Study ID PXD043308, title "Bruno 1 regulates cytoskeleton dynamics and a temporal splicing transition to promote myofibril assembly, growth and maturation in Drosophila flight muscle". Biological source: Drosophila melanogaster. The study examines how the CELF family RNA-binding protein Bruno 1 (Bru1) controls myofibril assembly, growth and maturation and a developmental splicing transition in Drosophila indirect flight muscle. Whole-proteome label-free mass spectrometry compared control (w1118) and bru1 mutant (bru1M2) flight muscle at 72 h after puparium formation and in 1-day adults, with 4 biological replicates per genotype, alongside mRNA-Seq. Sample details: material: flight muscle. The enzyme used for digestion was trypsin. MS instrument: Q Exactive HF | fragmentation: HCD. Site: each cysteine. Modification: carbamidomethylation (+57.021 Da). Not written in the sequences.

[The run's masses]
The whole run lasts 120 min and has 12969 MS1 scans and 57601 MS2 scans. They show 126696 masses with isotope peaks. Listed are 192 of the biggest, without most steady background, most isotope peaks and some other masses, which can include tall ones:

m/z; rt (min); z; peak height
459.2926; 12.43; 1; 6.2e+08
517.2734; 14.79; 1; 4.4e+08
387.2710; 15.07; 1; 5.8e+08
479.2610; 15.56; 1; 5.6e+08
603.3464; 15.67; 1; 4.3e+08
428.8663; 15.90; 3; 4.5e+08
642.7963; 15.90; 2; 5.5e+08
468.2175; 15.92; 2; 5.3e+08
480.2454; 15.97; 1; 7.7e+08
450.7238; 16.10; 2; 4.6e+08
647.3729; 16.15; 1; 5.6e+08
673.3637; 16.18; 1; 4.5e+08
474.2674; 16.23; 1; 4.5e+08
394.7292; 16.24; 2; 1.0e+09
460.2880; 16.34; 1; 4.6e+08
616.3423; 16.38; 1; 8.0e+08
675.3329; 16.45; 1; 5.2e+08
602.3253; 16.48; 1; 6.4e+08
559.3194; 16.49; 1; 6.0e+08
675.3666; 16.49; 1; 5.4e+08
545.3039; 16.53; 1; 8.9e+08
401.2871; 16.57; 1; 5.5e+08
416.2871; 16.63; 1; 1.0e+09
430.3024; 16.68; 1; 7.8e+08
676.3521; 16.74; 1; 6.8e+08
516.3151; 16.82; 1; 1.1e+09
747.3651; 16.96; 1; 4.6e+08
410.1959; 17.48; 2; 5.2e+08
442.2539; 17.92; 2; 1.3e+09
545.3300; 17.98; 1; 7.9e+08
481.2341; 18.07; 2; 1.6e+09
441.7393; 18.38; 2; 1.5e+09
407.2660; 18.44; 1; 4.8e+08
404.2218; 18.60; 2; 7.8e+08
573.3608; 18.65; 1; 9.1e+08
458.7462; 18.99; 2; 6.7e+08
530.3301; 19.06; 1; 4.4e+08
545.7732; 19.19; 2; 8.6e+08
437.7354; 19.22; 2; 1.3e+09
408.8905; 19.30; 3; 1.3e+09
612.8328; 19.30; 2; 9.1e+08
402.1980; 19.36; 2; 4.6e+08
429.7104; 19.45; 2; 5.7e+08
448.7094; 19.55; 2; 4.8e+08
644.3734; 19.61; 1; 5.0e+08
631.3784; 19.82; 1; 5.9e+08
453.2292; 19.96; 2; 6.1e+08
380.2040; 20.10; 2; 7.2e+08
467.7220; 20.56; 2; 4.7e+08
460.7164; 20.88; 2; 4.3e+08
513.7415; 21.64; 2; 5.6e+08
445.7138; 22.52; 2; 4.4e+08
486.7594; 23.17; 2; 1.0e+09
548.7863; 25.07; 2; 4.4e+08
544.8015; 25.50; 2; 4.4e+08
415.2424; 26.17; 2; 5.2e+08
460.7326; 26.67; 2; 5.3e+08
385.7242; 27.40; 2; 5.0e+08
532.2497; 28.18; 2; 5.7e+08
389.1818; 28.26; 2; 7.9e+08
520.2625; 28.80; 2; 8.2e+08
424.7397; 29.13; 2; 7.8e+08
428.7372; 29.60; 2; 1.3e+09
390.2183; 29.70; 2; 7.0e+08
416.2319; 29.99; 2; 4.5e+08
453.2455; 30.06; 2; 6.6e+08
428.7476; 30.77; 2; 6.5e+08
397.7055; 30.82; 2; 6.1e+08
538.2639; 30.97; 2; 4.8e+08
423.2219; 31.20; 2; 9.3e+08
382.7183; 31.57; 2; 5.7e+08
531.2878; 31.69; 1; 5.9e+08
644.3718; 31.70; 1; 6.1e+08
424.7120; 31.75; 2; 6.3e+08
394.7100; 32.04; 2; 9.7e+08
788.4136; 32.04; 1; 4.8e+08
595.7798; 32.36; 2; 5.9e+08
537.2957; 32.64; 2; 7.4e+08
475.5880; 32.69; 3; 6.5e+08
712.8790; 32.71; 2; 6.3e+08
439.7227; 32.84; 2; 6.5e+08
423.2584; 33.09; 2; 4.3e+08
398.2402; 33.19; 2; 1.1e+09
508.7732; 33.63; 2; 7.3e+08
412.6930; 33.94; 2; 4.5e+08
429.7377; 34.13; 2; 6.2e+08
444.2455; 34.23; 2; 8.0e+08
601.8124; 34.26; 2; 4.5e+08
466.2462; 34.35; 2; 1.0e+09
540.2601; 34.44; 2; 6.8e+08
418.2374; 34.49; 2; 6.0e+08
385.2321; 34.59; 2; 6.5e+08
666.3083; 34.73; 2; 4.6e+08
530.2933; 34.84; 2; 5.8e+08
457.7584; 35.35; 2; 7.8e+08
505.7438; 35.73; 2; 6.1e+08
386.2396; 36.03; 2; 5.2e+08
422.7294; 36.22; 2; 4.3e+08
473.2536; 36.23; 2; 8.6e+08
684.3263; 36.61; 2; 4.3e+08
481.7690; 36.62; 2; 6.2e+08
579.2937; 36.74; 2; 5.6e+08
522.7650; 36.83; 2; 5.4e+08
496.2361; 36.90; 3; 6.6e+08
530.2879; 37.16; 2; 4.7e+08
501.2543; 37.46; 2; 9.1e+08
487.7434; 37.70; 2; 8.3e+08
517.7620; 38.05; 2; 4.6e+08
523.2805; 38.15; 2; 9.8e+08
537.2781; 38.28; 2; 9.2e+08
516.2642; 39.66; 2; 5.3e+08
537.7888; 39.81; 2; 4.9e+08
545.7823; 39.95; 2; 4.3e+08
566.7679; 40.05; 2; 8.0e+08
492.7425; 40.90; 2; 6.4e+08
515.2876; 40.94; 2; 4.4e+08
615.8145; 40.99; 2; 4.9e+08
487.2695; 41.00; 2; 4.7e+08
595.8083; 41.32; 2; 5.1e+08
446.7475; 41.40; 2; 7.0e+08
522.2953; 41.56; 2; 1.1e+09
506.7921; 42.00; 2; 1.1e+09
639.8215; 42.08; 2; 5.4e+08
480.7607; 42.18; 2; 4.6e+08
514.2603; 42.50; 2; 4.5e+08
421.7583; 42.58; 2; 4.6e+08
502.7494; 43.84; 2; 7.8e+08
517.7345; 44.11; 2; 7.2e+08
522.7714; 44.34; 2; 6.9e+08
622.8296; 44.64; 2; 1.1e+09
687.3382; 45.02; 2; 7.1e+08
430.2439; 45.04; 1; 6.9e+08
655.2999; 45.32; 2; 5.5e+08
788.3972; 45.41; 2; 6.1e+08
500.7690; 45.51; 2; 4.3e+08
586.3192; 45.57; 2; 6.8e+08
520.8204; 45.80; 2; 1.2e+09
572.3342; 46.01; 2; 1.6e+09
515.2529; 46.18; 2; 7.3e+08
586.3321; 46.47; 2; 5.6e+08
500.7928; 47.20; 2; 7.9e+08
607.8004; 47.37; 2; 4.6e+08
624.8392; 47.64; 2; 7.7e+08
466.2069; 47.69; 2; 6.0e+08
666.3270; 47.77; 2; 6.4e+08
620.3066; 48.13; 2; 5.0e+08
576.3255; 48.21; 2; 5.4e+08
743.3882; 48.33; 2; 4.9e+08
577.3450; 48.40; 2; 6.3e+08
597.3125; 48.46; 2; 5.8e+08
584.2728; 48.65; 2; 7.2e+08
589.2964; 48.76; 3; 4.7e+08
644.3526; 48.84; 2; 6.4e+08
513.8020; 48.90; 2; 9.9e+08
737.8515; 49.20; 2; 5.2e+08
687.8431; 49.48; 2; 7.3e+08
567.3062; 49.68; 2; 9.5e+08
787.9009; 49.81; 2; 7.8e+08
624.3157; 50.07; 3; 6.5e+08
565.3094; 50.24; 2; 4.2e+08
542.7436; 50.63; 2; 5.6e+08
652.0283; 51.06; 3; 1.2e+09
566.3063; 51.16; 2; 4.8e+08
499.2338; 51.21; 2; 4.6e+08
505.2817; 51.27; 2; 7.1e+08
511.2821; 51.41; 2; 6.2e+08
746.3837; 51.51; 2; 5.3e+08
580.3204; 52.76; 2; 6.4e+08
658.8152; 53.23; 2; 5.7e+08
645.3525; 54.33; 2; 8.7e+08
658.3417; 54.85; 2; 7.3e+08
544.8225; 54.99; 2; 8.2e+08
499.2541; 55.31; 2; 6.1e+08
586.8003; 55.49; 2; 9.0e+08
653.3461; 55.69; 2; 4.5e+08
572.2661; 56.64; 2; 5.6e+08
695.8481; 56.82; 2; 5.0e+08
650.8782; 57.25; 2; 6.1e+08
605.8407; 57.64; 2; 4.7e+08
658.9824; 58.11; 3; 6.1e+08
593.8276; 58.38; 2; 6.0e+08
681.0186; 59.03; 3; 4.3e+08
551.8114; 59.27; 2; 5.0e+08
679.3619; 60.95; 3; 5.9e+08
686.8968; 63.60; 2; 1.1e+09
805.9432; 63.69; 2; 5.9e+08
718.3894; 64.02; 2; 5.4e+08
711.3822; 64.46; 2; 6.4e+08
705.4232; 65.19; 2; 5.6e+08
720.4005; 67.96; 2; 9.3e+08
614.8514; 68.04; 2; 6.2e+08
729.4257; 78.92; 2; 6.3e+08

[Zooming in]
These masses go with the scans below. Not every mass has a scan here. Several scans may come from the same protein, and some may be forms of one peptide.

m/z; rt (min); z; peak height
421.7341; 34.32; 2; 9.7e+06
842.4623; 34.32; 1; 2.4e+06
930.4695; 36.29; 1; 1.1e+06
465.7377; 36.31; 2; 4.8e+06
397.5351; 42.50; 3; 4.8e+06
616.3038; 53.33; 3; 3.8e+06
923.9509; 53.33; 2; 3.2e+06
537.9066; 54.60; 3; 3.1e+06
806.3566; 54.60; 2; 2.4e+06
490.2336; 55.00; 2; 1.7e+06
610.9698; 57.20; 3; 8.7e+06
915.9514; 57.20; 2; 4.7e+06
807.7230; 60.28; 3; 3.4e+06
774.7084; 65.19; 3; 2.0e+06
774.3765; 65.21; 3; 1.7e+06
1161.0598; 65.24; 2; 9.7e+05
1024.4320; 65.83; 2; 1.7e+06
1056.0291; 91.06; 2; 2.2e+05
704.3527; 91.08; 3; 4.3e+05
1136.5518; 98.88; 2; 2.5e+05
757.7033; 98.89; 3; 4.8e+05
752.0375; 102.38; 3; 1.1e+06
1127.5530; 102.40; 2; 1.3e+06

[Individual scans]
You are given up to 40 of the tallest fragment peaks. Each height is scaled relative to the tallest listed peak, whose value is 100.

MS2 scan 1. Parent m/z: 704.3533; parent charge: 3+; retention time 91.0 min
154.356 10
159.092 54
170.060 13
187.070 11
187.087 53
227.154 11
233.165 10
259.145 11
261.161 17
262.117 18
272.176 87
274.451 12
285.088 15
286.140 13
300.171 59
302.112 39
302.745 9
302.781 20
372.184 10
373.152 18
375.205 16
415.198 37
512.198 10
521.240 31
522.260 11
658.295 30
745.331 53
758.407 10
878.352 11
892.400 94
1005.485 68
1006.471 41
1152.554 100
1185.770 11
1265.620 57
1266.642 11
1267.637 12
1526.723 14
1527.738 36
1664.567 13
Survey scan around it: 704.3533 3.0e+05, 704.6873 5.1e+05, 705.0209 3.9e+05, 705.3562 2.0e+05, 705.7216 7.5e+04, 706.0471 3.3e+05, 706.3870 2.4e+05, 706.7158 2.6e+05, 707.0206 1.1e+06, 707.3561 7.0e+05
Annotated peaks:
* 521.240 = y4
* 658.295 = y5 +H
* 745.331 = y6 +S
* 892.400 = y7 +F
* 1005.485 = y8 +L
* 1152.554 = y9 +F
* 300.171 = b2 +LW
* 415.198 = b3 +D
* 372.184 = y3-H2O
* 187.087 = y3-NH3²⁺
* 272.176 = a2
* 187.070 = DA internal
* 233.165 = FL-CO internal
* 261.161 = FL internal
* 262.117 = GGF internal
* 286.140 = DAV internal
* 302.112 = WD internal
* 373.152 = WDA internal
* 375.205 = GGFL internal
* 159.092 = imm W
Peptide candidates:
* LWDAVGGFLFLFSHMQDK - 99%
From: Ryanodine receptor (RyR, Q24498)

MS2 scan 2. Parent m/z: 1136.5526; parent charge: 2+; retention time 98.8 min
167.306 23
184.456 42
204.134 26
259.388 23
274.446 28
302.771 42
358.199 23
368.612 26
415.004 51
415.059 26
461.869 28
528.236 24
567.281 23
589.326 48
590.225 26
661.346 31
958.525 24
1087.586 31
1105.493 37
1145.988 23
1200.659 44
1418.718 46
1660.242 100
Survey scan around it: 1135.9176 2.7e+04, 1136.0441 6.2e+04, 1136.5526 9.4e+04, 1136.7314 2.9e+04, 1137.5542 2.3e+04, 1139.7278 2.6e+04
Annotated peaks:
* 204.134 = y2 +GK
* 589.326 = y6
* 958.525 = y10
* 1087.586 = y11 +E
* 1200.659 = y12 +L
* 1418.718 = y14 +SM
* 590.225 = b5-H2O
Peptide candidates:
* DMITM[Oxidation]MLSMLEGNVVNGTIGK as its M+2 isotope - 65%
* DM[Oxidation]ITMMLSMLEGNVVNGTIGK as its M+2 isotope - 15%
* DMITMM[Oxidation]LSMLEGNVVNGTIGK as its M+2 isotope - 5%
Same sequence; the site is what is uncertain.
From: Ryanodine receptor (RyR, Q24498)

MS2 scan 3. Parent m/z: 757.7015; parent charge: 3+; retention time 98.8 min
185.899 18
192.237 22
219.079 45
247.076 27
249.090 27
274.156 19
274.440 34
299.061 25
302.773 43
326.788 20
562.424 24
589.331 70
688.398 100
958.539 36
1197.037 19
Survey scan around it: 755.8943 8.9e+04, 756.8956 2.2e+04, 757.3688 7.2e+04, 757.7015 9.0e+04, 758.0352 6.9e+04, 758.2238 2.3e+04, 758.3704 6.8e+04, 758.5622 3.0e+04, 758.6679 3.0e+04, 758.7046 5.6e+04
Annotated peaks:
* 589.331 = y6
* 688.398 = y7 +V
* 958.539 = y10 +GNV
* 247.076 = b2 +DM
* 219.079 = a2
Peptide candidates:
* DMITMMLSM[Oxidation]LEGNVVNGTIGK as its M+1 isotope - 20%
* DMITM[Oxidation]MLSMLEGNVVNGTIGK as its M+1 isotope - 20%
* DMITMM[Oxidation]LSMLEGNVVNGTIGK as its M+1 isotope - 20%
Same sequence; the site is what is uncertain.
From: Ryanodine receptor (RyR, Q24498), if the peptide is right

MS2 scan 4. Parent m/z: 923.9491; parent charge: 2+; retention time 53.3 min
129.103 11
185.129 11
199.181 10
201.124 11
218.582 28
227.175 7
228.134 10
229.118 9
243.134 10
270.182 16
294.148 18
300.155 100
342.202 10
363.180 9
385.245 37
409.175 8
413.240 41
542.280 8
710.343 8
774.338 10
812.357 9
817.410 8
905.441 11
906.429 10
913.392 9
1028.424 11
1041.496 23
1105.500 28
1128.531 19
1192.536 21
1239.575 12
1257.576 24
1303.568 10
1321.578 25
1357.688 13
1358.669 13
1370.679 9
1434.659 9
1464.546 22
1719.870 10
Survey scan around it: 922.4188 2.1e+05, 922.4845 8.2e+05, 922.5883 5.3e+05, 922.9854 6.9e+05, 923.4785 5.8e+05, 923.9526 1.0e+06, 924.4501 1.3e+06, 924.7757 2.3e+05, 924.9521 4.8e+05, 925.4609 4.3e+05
Annotated peaks:
* 294.148 = y2 +M[Oxidation]K
* 409.175 = y3 +D
* 1105.500 = y9
* 1192.536 = y10 +S
* 1321.578 = y11 +E
* 1434.659 = y12 +I
* 185.129 = b2 +LA
* 300.155 = b3 +D
* 413.240 = b4 +L
* 129.103 = y1-H2O
* 710.343 = y6-CH4SO
* 1041.496 = y9-CH4SO
* 1128.531 = y10-CH4SO
* 1257.576 = y11-CH4SO
* 1303.568 = y11-H2O
* 385.245 = a4
* 199.181 = LI-CO internal
* 201.124 = DL-CO internal
* 227.175 = LI internal
* 229.118 = DL internal
* 243.134 = IE internal
* 342.202 = DLI internal
Peptide candidates:
* LADLIESPSFHEVDM[Oxidation]K - 99%
From: Ryanodine receptor (RyR, Q24498)

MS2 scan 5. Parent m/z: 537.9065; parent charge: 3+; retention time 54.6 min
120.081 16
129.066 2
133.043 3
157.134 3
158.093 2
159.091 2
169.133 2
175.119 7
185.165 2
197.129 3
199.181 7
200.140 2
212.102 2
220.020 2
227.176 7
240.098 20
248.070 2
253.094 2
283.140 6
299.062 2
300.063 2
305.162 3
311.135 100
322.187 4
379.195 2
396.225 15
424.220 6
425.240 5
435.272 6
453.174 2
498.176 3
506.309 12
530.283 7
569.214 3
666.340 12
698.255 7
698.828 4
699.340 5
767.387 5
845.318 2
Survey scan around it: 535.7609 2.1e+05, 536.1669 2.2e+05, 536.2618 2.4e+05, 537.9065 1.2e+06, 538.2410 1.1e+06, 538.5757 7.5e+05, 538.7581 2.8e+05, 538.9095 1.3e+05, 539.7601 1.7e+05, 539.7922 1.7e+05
Annotated peaks:
* 175.119 = y1 +R
* 322.187 = y2 +F
* 435.272 = y3 +L
* 506.309 = y4 +A
* 666.340 = y5 +C
* 767.387 = y6 +T
* 498.176 = b4
* 569.214 = b5 +A
* 698.255 = b6 +E
* 845.318 = b7 +F
* 158.093 = y1-NH3
* 305.162 = y2-NH3
* 453.174 = HDAE internal
* 120.081 = imm F
* 133.043 = imm C(cam)
Peptide candidates:
* NMHDAEFTCALFR - 99%
From: Ryanodine receptor (RyR, Q24498)

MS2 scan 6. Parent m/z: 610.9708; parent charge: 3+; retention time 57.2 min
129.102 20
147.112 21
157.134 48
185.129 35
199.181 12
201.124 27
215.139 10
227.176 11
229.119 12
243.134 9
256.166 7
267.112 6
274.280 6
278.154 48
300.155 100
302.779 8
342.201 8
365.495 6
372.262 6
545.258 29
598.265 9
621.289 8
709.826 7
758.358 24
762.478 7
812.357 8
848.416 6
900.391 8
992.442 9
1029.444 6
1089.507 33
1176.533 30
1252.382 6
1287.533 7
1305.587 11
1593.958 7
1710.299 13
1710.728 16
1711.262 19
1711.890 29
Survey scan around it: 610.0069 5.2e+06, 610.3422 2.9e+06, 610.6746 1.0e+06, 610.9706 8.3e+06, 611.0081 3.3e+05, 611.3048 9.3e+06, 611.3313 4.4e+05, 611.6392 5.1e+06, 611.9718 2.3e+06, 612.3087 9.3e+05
Compared with scan 4, this peptide measures about 15.99 Da lighter. Recurring here: scan 4's b2 and b3. Moved by the same mass: that scan's y2 to 278.154, y9 to 1089.507, y10 to 1176.533, y11 to 1305.587.
Annotated peaks:
* 147.112 = y1 +K
* 278.154 = y2 +M
* 621.289 = y5 +EVD
* 758.358 = y6 +H
* 992.442 = y8 +SF
* 1089.507 = y9 +P
* 545.258 = y9²⁺
* 1176.533 = y10 +S
* 1305.587 = y11 +E
* 709.826 = y12²⁺ +I
* 185.129 = b2 +LA
* 300.155 = b3 +D
* 129.102 = y1-H2O
* 157.134 = a2
* 199.181 = LI-CO internal
* 201.124 = DL-CO internal
* 215.139 = IE-CO internal
* 227.176 = LI internal
* 229.119 = DL internal
* 243.134 = IE internal
* 342.201 = DLI internal
* 598.265 = PSFHE internal
Peptide candidates:
* LADLIESPSFHEVDMK - 99%
From: Ryanodine receptor (RyR, Q24498)

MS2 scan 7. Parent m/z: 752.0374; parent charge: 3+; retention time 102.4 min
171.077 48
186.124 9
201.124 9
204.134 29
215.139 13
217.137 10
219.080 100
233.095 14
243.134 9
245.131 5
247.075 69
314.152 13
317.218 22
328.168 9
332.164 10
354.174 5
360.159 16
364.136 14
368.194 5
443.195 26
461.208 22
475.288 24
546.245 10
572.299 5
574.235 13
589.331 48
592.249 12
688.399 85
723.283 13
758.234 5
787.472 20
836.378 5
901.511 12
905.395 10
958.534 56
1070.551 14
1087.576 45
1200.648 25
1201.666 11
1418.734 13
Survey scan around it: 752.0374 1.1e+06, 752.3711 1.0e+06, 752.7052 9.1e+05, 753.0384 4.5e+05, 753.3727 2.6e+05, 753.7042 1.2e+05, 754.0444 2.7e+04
Annotated peaks:
* 204.134 = y2 +GK
* 317.218 = y3 +I
* 475.288 = y5 +GT
* 589.331 = y6 +N
* 688.399 = y7 +V
* 787.472 = y8 +V
* 901.511 = y9 +N
* 958.534 = y10 +G
* 1087.576 = y11 +E
* 1418.734 = y14 +SML
* 247.075 = b2 +DM
* 360.159 = b3 +I
* 461.208 = b4 +T
* 592.249 = b5 +M
* 723.283 = b6 +M
* 836.378 = b7 +L
* 186.124 = y2-H2O
* 201.124 = y4-NH3²⁺
* 572.299 = y6-NH3
* 1070.551 = y11-NH3
* 443.195 = b4-H2O
* 574.235 = b5-H2O
* 905.395 = b8-H2O
* 219.080 = a2
* 332.164 = a3
* 215.139 = IT internal
* 217.137 = MI-CO internal
* 233.095 = TM internal
* 243.134 = LE internal
* 245.131 = MI internal
* 364.136 = TMM internal
Peptide candidates:
* DMITMMLSMLEGNVVNGTIGK - 99%
From: Ryanodine receptor (RyR, Q24498)

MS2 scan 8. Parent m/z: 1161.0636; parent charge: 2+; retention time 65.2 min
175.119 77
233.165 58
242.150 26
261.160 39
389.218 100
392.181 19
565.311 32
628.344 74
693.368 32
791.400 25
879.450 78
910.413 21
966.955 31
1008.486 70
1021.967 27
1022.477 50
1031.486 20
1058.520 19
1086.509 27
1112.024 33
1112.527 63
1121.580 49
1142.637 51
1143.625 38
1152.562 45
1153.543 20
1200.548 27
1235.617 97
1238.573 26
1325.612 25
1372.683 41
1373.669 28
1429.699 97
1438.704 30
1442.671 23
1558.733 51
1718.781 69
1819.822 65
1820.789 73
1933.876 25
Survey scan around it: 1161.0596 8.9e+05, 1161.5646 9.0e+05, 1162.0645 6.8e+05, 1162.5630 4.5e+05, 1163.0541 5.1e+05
Annotated peaks:
* 175.119 = y1 +R
* 565.311 = y4 +NYL
* 693.368 = y5 +Q
* 879.450 = y6 +W
* 1008.486 = y7 +E
* 1121.580 = y8 +L
* 1235.617 = y9 +N
* 1372.683 = y10 +H
* 1429.699 = y11 +G
* 1558.733 = y12 +E
* 1718.781 = y13 +C
* 1819.822 = y14 +T
* 910.413 = y14²⁺
* 966.955 = y15²⁺ +L
* 261.160 = b2 +FI
* 389.218 = b3 +Q
* 1086.509 = b9
* 1200.548 = b10 +N
* 1442.671 = b12 +LE
* 1022.477 = y16-NH3²⁺
* 233.165 = a2
* 242.150 = IQ internal
Peptide candidates:
* FIQLTCEGHNLEWQNYLR - 99%
From: Ryanodine receptor (RyR, Q24498)

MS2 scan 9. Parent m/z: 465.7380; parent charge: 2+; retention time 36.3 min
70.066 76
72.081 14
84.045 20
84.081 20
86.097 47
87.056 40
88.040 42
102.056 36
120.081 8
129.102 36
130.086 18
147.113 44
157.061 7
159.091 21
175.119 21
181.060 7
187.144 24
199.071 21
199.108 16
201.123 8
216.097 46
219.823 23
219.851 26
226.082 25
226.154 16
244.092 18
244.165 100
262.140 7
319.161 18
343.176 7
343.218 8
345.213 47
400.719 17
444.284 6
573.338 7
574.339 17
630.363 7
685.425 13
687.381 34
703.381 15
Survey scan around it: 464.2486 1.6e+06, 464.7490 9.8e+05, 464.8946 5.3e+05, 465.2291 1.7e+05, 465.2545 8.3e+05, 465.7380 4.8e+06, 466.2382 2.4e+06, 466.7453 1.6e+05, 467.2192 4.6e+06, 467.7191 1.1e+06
Annotated peaks:
* 147.113 = y1 +K
* 244.165 = y2 +P
* 345.213 = y3 +T
* 444.284 = y4 +V
* 630.363 = y5 +W
* 687.381 = y6 +G
* 244.092 = b2 +NE
* 129.102 = y1-H2O
* 130.086 = y1-NH3
* 226.154 = y2-H2O
* 226.082 = b2-H2O
* 87.056 = a1
* 216.097 = a2
* 199.108 = TP internal
* 201.123 = VT internal
* 343.176 = GWV internal
* 70.066 = imm P
* 72.081 = imm V
* 84.045 = imm E-H2O
* 84.081 = imm K-NH3
* 102.056 = imm E
* 159.091 = imm W
Peptide candidates:
* NEGWVTPK - 99%
From: Ryanodine receptor (RyR, Q24498)

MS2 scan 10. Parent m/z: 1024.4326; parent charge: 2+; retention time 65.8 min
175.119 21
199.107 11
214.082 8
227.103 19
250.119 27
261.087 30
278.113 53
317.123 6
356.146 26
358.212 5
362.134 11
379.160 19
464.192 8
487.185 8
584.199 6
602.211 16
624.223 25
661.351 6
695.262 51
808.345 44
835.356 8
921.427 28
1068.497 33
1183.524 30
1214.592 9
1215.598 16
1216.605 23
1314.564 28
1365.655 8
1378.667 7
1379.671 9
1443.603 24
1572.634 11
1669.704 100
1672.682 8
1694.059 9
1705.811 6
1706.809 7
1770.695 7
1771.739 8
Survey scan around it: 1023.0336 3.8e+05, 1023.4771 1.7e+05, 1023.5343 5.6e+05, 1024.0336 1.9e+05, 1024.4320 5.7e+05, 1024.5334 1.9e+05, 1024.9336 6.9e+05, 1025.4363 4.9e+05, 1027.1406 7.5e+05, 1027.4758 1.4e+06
Annotated peaks:
* 175.119 = y1 +R
* 464.192 = y3 +CE
* 624.223 = y4 +C
* 695.262 = y5 +A
* 808.345 = y6 +L
* 921.427 = y7 +L
* 1068.497 = y8 +F
* 1183.524 = y9 +D
* 1314.564 = y10 +M
* 1443.603 = y11 +E
* 1669.704 = y13 +PE
* 835.356 = y13²⁺
* 278.113 = b2 +NY
* 379.160 = b3 +T
* 261.087 = b2-NH3
* 362.134 = b3-NH3
* 250.119 = a2
* 199.107 = TP internal
* 227.103 = PE internal
* 356.146 = PEE internal
* 487.185 = PEEM internal
* 602.211 = PEEMD internal
Peptide candidates:
* NYTPEEMDFLLACCER - 99%
From: Ryanodine receptor (RyR, Q24498)

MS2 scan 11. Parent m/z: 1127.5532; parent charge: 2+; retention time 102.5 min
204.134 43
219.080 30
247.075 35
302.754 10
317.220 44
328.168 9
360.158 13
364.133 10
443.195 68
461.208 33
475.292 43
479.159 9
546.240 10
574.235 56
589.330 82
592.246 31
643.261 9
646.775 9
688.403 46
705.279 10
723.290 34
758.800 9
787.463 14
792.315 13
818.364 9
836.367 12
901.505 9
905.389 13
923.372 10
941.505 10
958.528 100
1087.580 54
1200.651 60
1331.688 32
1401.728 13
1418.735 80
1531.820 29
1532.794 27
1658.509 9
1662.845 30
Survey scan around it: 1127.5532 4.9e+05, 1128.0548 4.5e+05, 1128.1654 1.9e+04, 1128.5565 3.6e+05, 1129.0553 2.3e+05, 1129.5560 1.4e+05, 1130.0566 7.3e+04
Same neutral mass as scan 7, at another charge and at about the same time. The peaks in common include scan 7's y5, y6, y7, y8, y9, y10, y11 and y14.
Annotated peaks:
* 204.134 = y2 +GK
* 317.220 = y3 +I
* 475.292 = y5 +GT
* 589.330 = y6 +N
* 688.403 = y7 +V
* 787.463 = y8 +V
* 901.505 = y9 +N
* 958.528 = y10 +G
* 1087.580 = y11 +E
* 1200.651 = y12 +L
* 1331.688 = y13 +M
* 1418.735 = y14 +S
* 1531.820 = y15 +L
* 1662.845 = y16 +M
* 247.075 = b2 +DM
* 360.158 = b3 +I
* 461.208 = b4 +T
* 592.246 = b5 +M
* 723.290 = b6 +M
* 836.367 = b7 +L
* 941.505 = y10-NH3
* 1401.728 = y14-NH3
* 443.195 = b4-H2O
* 574.235 = b5-H2O
* 705.279 = b6-H2O
* 818.364 = b7-H2O
* 905.389 = b8-H2O
* 219.080 = a2
* 364.133 = TMM internal
Peptide candidates:
* DMITMMLSMLEGNVVNGTIGK - 99%
From: Ryanodine receptor (RyR, Q24498)

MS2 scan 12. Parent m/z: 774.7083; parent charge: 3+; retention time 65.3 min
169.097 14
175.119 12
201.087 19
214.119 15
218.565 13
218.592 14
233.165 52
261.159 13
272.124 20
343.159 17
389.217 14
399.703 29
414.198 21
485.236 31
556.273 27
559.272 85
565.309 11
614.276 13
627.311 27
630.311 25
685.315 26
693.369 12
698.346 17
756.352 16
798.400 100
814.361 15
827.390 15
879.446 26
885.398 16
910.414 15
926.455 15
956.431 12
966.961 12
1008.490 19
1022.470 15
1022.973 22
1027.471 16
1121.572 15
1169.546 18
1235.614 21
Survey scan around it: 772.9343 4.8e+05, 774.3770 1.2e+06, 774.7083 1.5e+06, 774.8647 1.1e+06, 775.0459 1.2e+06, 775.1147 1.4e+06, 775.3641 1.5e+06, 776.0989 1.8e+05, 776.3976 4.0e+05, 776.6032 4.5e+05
Annotated peaks:
* 175.119 = y1 +R
* 565.309 = y4 +NYL
* 693.369 = y5 +Q
* 879.446 = y6 +W
* 1008.490 = y7 +E
* 1121.572 = y8 +L
* 1235.614 = y9 +N
* 910.414 = y14²⁺
* 966.961 = y15²⁺ +L
* 261.159 = b2 +FI
* 389.217 = b3 +Q
* 1022.470 = y16-NH3²⁺
* 233.165 = a2
* 1022.973 = y16-NH3²⁺ 13C
Peptide candidates:
* FIQLTCEGHNLEWQNYLR as its M+1 isotope - 99%
From: Ryanodine receptor (RyR, Q24498)

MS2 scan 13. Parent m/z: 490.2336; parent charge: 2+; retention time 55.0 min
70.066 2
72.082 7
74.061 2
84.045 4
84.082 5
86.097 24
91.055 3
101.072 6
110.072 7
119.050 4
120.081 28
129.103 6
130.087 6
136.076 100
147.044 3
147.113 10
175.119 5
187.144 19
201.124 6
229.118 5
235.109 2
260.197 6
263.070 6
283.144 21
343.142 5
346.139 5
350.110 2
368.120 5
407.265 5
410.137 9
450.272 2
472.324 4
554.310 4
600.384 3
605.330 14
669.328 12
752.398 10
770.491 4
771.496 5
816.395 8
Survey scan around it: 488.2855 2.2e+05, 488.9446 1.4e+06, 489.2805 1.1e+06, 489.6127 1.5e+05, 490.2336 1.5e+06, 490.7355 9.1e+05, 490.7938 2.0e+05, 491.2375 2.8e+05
Annotated peaks:
* 147.113 = y1 +K
* 260.197 = y2 +L
* 407.265 = y3 +F
* 669.328 = y5 +DM[Oxidation]
* 816.395 = y6 +F
* 129.103 = y1-H2O
* 130.087 = y1-NH3
* 605.330 = y5-CH4SO
* 752.398 = y6-CH4SO
* 283.144 = a2
* 263.070 = DM[Oxidation] internal
* 410.137 = FDM[Oxidation] internal
* 84.082 = imm K-NH3
* 86.097 = imm L/I
* 120.081 = imm F
* 136.076 = imm Y
Peptide candidates:
* YFDM[Oxidation]FLK - 99%
From: Ryanodine receptor (RyR, Q24498)

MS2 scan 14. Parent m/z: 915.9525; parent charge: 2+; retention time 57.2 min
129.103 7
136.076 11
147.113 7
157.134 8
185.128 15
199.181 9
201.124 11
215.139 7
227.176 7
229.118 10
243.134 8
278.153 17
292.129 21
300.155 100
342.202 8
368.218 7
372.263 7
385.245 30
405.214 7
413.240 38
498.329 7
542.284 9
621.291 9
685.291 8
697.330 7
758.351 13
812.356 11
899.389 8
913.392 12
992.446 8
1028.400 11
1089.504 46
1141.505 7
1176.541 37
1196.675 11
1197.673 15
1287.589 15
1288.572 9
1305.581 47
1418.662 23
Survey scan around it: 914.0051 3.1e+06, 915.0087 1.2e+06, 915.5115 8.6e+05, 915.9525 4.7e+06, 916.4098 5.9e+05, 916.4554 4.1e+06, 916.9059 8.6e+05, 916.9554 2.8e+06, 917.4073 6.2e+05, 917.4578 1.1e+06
The same neutral mass as scan 6, in a different charge state and at about the same time. Recurring here: scan 6's y1, y2, y5, y6, y8, y9, y10 and y11.
Annotated peaks:
* 147.113 = y1 +K
* 278.153 = y2 +M
* 621.291 = y5 +EVD
* 758.351 = y6 +H
* 992.446 = y8 +SF
* 1089.504 = y9 +P
* 1176.541 = y10 +S
* 1305.581 = y11 +E
* 1418.662 = y12 +I
* 185.128 = b2 +LA
* 300.155 = b3 +D
* 413.240 = b4 +L
* 129.103 = y1-H2O
* 157.134 = a2
* 385.245 = a4
* 199.181 = LI-CO internal
* 201.124 = DL-CO internal
* 215.139 = IE-CO internal
* 227.176 = LI internal
* 229.118 = DL internal
* 243.134 = IE internal
* 342.202 = DLI internal
* 697.330 = PSFHEV internal
Peptide candidates:
* LADLIESPSFHEVDMK - 99%
From: Ryanodine receptor (RyR, Q24498)

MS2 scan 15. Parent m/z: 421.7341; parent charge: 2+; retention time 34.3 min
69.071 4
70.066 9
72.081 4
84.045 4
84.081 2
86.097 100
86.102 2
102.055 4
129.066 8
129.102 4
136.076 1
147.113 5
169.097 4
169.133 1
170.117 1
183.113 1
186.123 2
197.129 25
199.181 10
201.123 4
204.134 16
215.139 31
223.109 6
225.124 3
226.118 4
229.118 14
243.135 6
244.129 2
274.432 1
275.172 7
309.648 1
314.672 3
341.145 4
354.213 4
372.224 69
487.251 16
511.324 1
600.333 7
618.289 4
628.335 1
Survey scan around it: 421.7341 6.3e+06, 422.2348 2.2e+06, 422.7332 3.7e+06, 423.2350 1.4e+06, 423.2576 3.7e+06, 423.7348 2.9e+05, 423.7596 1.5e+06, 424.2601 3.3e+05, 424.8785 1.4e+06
Annotated peaks:
* 147.113 = y1 +K
* 204.134 = y2 +G
* 275.172 = y3 +A
* 372.224 = y4 +P
* 487.251 = y5 +D
* 244.129 = y5²⁺
* 600.333 = y6 +I
* 243.135 = b2 +EI
* 129.102 = y1-H2O
* 186.123 = y2-H2O
* 354.213 = y4-H2O
* 225.124 = b2-H2O
* 102.055 = a1
* 215.139 = a2
* 129.066 = AG internal
* 169.097 = PA internal
* 201.123 = ID-CO internal
* 226.118 = PAG internal
* 229.118 = ID internal
* 341.145 = DPAG internal
* 70.066 = imm P
* 84.045 = imm E-H2O
* 84.081 = imm K-NH3
* 86.097 = imm L/I
Peptide candidates:
* EIIDPAGK - 99%
From: Ryanodine receptor (RyR, Q24498)

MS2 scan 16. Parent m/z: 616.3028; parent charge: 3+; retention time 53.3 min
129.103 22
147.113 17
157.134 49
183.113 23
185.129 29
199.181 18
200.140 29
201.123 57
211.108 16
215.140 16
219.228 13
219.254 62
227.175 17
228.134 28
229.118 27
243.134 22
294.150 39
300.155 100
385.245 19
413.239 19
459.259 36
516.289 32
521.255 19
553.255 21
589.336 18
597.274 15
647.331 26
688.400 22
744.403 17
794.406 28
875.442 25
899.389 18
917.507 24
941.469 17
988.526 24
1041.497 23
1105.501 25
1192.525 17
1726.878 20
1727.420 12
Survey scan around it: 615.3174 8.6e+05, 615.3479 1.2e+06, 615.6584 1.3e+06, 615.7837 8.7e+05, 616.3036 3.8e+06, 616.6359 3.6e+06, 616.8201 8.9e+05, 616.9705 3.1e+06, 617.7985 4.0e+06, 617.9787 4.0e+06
Same neutral mass as scan 4, at another charge and at about the same time. Shared peaks include that scan's b2, b3, b4, y2, y9 and y10.
Annotated peaks:
* 147.113 = y1 +K
* 294.150 = y2 +M[Oxidation]
* 1105.501 = y9
* 553.255 = y9²⁺
* 1192.525 = y10 +S
* 185.129 = b2 +LA
* 300.155 = b3 +D
* 413.239 = b4 +L
* 129.103 = y1-H2O
* 1041.497 = y9-CH4SO
* 521.255 = y9-CH4SO²⁺
* 157.134 = a2
* 385.245 = a4
Peptide candidates:
* LADLIESPSFHEVDM[Oxidation]K - 90%
From: Ryanodine receptor (RyR, Q24498)

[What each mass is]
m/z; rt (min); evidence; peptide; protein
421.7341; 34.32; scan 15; EIIDPAGK; RyR
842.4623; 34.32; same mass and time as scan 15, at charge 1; EIIDPAGK; RyR
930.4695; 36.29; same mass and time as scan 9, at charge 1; NEGWVTPK; RyR
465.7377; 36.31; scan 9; NEGWVTPK; RyR
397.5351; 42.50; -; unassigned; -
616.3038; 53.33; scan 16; LADLIESPSFHEVDM[Oxidation]K; RyR
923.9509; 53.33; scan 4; LADLIESPSFHEVDM[Oxidation]K; RyR
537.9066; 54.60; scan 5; NMHDAEFTCALFR; RyR
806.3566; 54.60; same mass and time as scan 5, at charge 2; NMHDAEFTCALFR; RyR
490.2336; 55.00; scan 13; YFDM[Oxidation]FLK; RyR
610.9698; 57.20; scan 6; LADLIESPSFHEVDMK; RyR
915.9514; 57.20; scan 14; LADLIESPSFHEVDMK; RyR
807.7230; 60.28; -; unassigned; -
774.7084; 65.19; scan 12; FIQLTCEGHNLEWQNYLR as its M+1 isotope; RyR
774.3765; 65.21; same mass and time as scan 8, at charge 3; FIQLTCEGHNLEWQNYLR; RyR
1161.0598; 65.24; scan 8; FIQLTCEGHNLEWQNYLR; RyR
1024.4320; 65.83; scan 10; NYTPEEMDFLLACCER; RyR
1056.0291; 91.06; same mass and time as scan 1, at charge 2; LWDAVGGFLFLFSHMQDK; RyR
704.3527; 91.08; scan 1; LWDAVGGFLFLFSHMQDK; RyR
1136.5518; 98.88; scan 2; DMITM[Oxidation]MLSMLEGNVVNGTIGK as its M+2 isotope (site uncertain); RyR
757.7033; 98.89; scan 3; DMITMMLSM[Oxidation]LEGNVVNGTIGK as its M+1 isotope (only a guess); RyR, if the peptide is right
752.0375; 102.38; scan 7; DMITMMLSMLEGNVVNGTIGK; RyR
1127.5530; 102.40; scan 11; DMITMMLSMLEGNVVNGTIGK; RyR

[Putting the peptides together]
- Scans 1, 2, 4, 5, 6, 7, 8, 9, 10, 11, 12, 13, 14, 15 and 16: 9 peptides of Ryanodine receptor (RyR, Q24498). These scans cover residues 4004-4034, 4071-4078, 4115-4132, 4152-4172, 4191-4221 and 4232-4247 of its 5127 residues. Scan 3 may belong here too.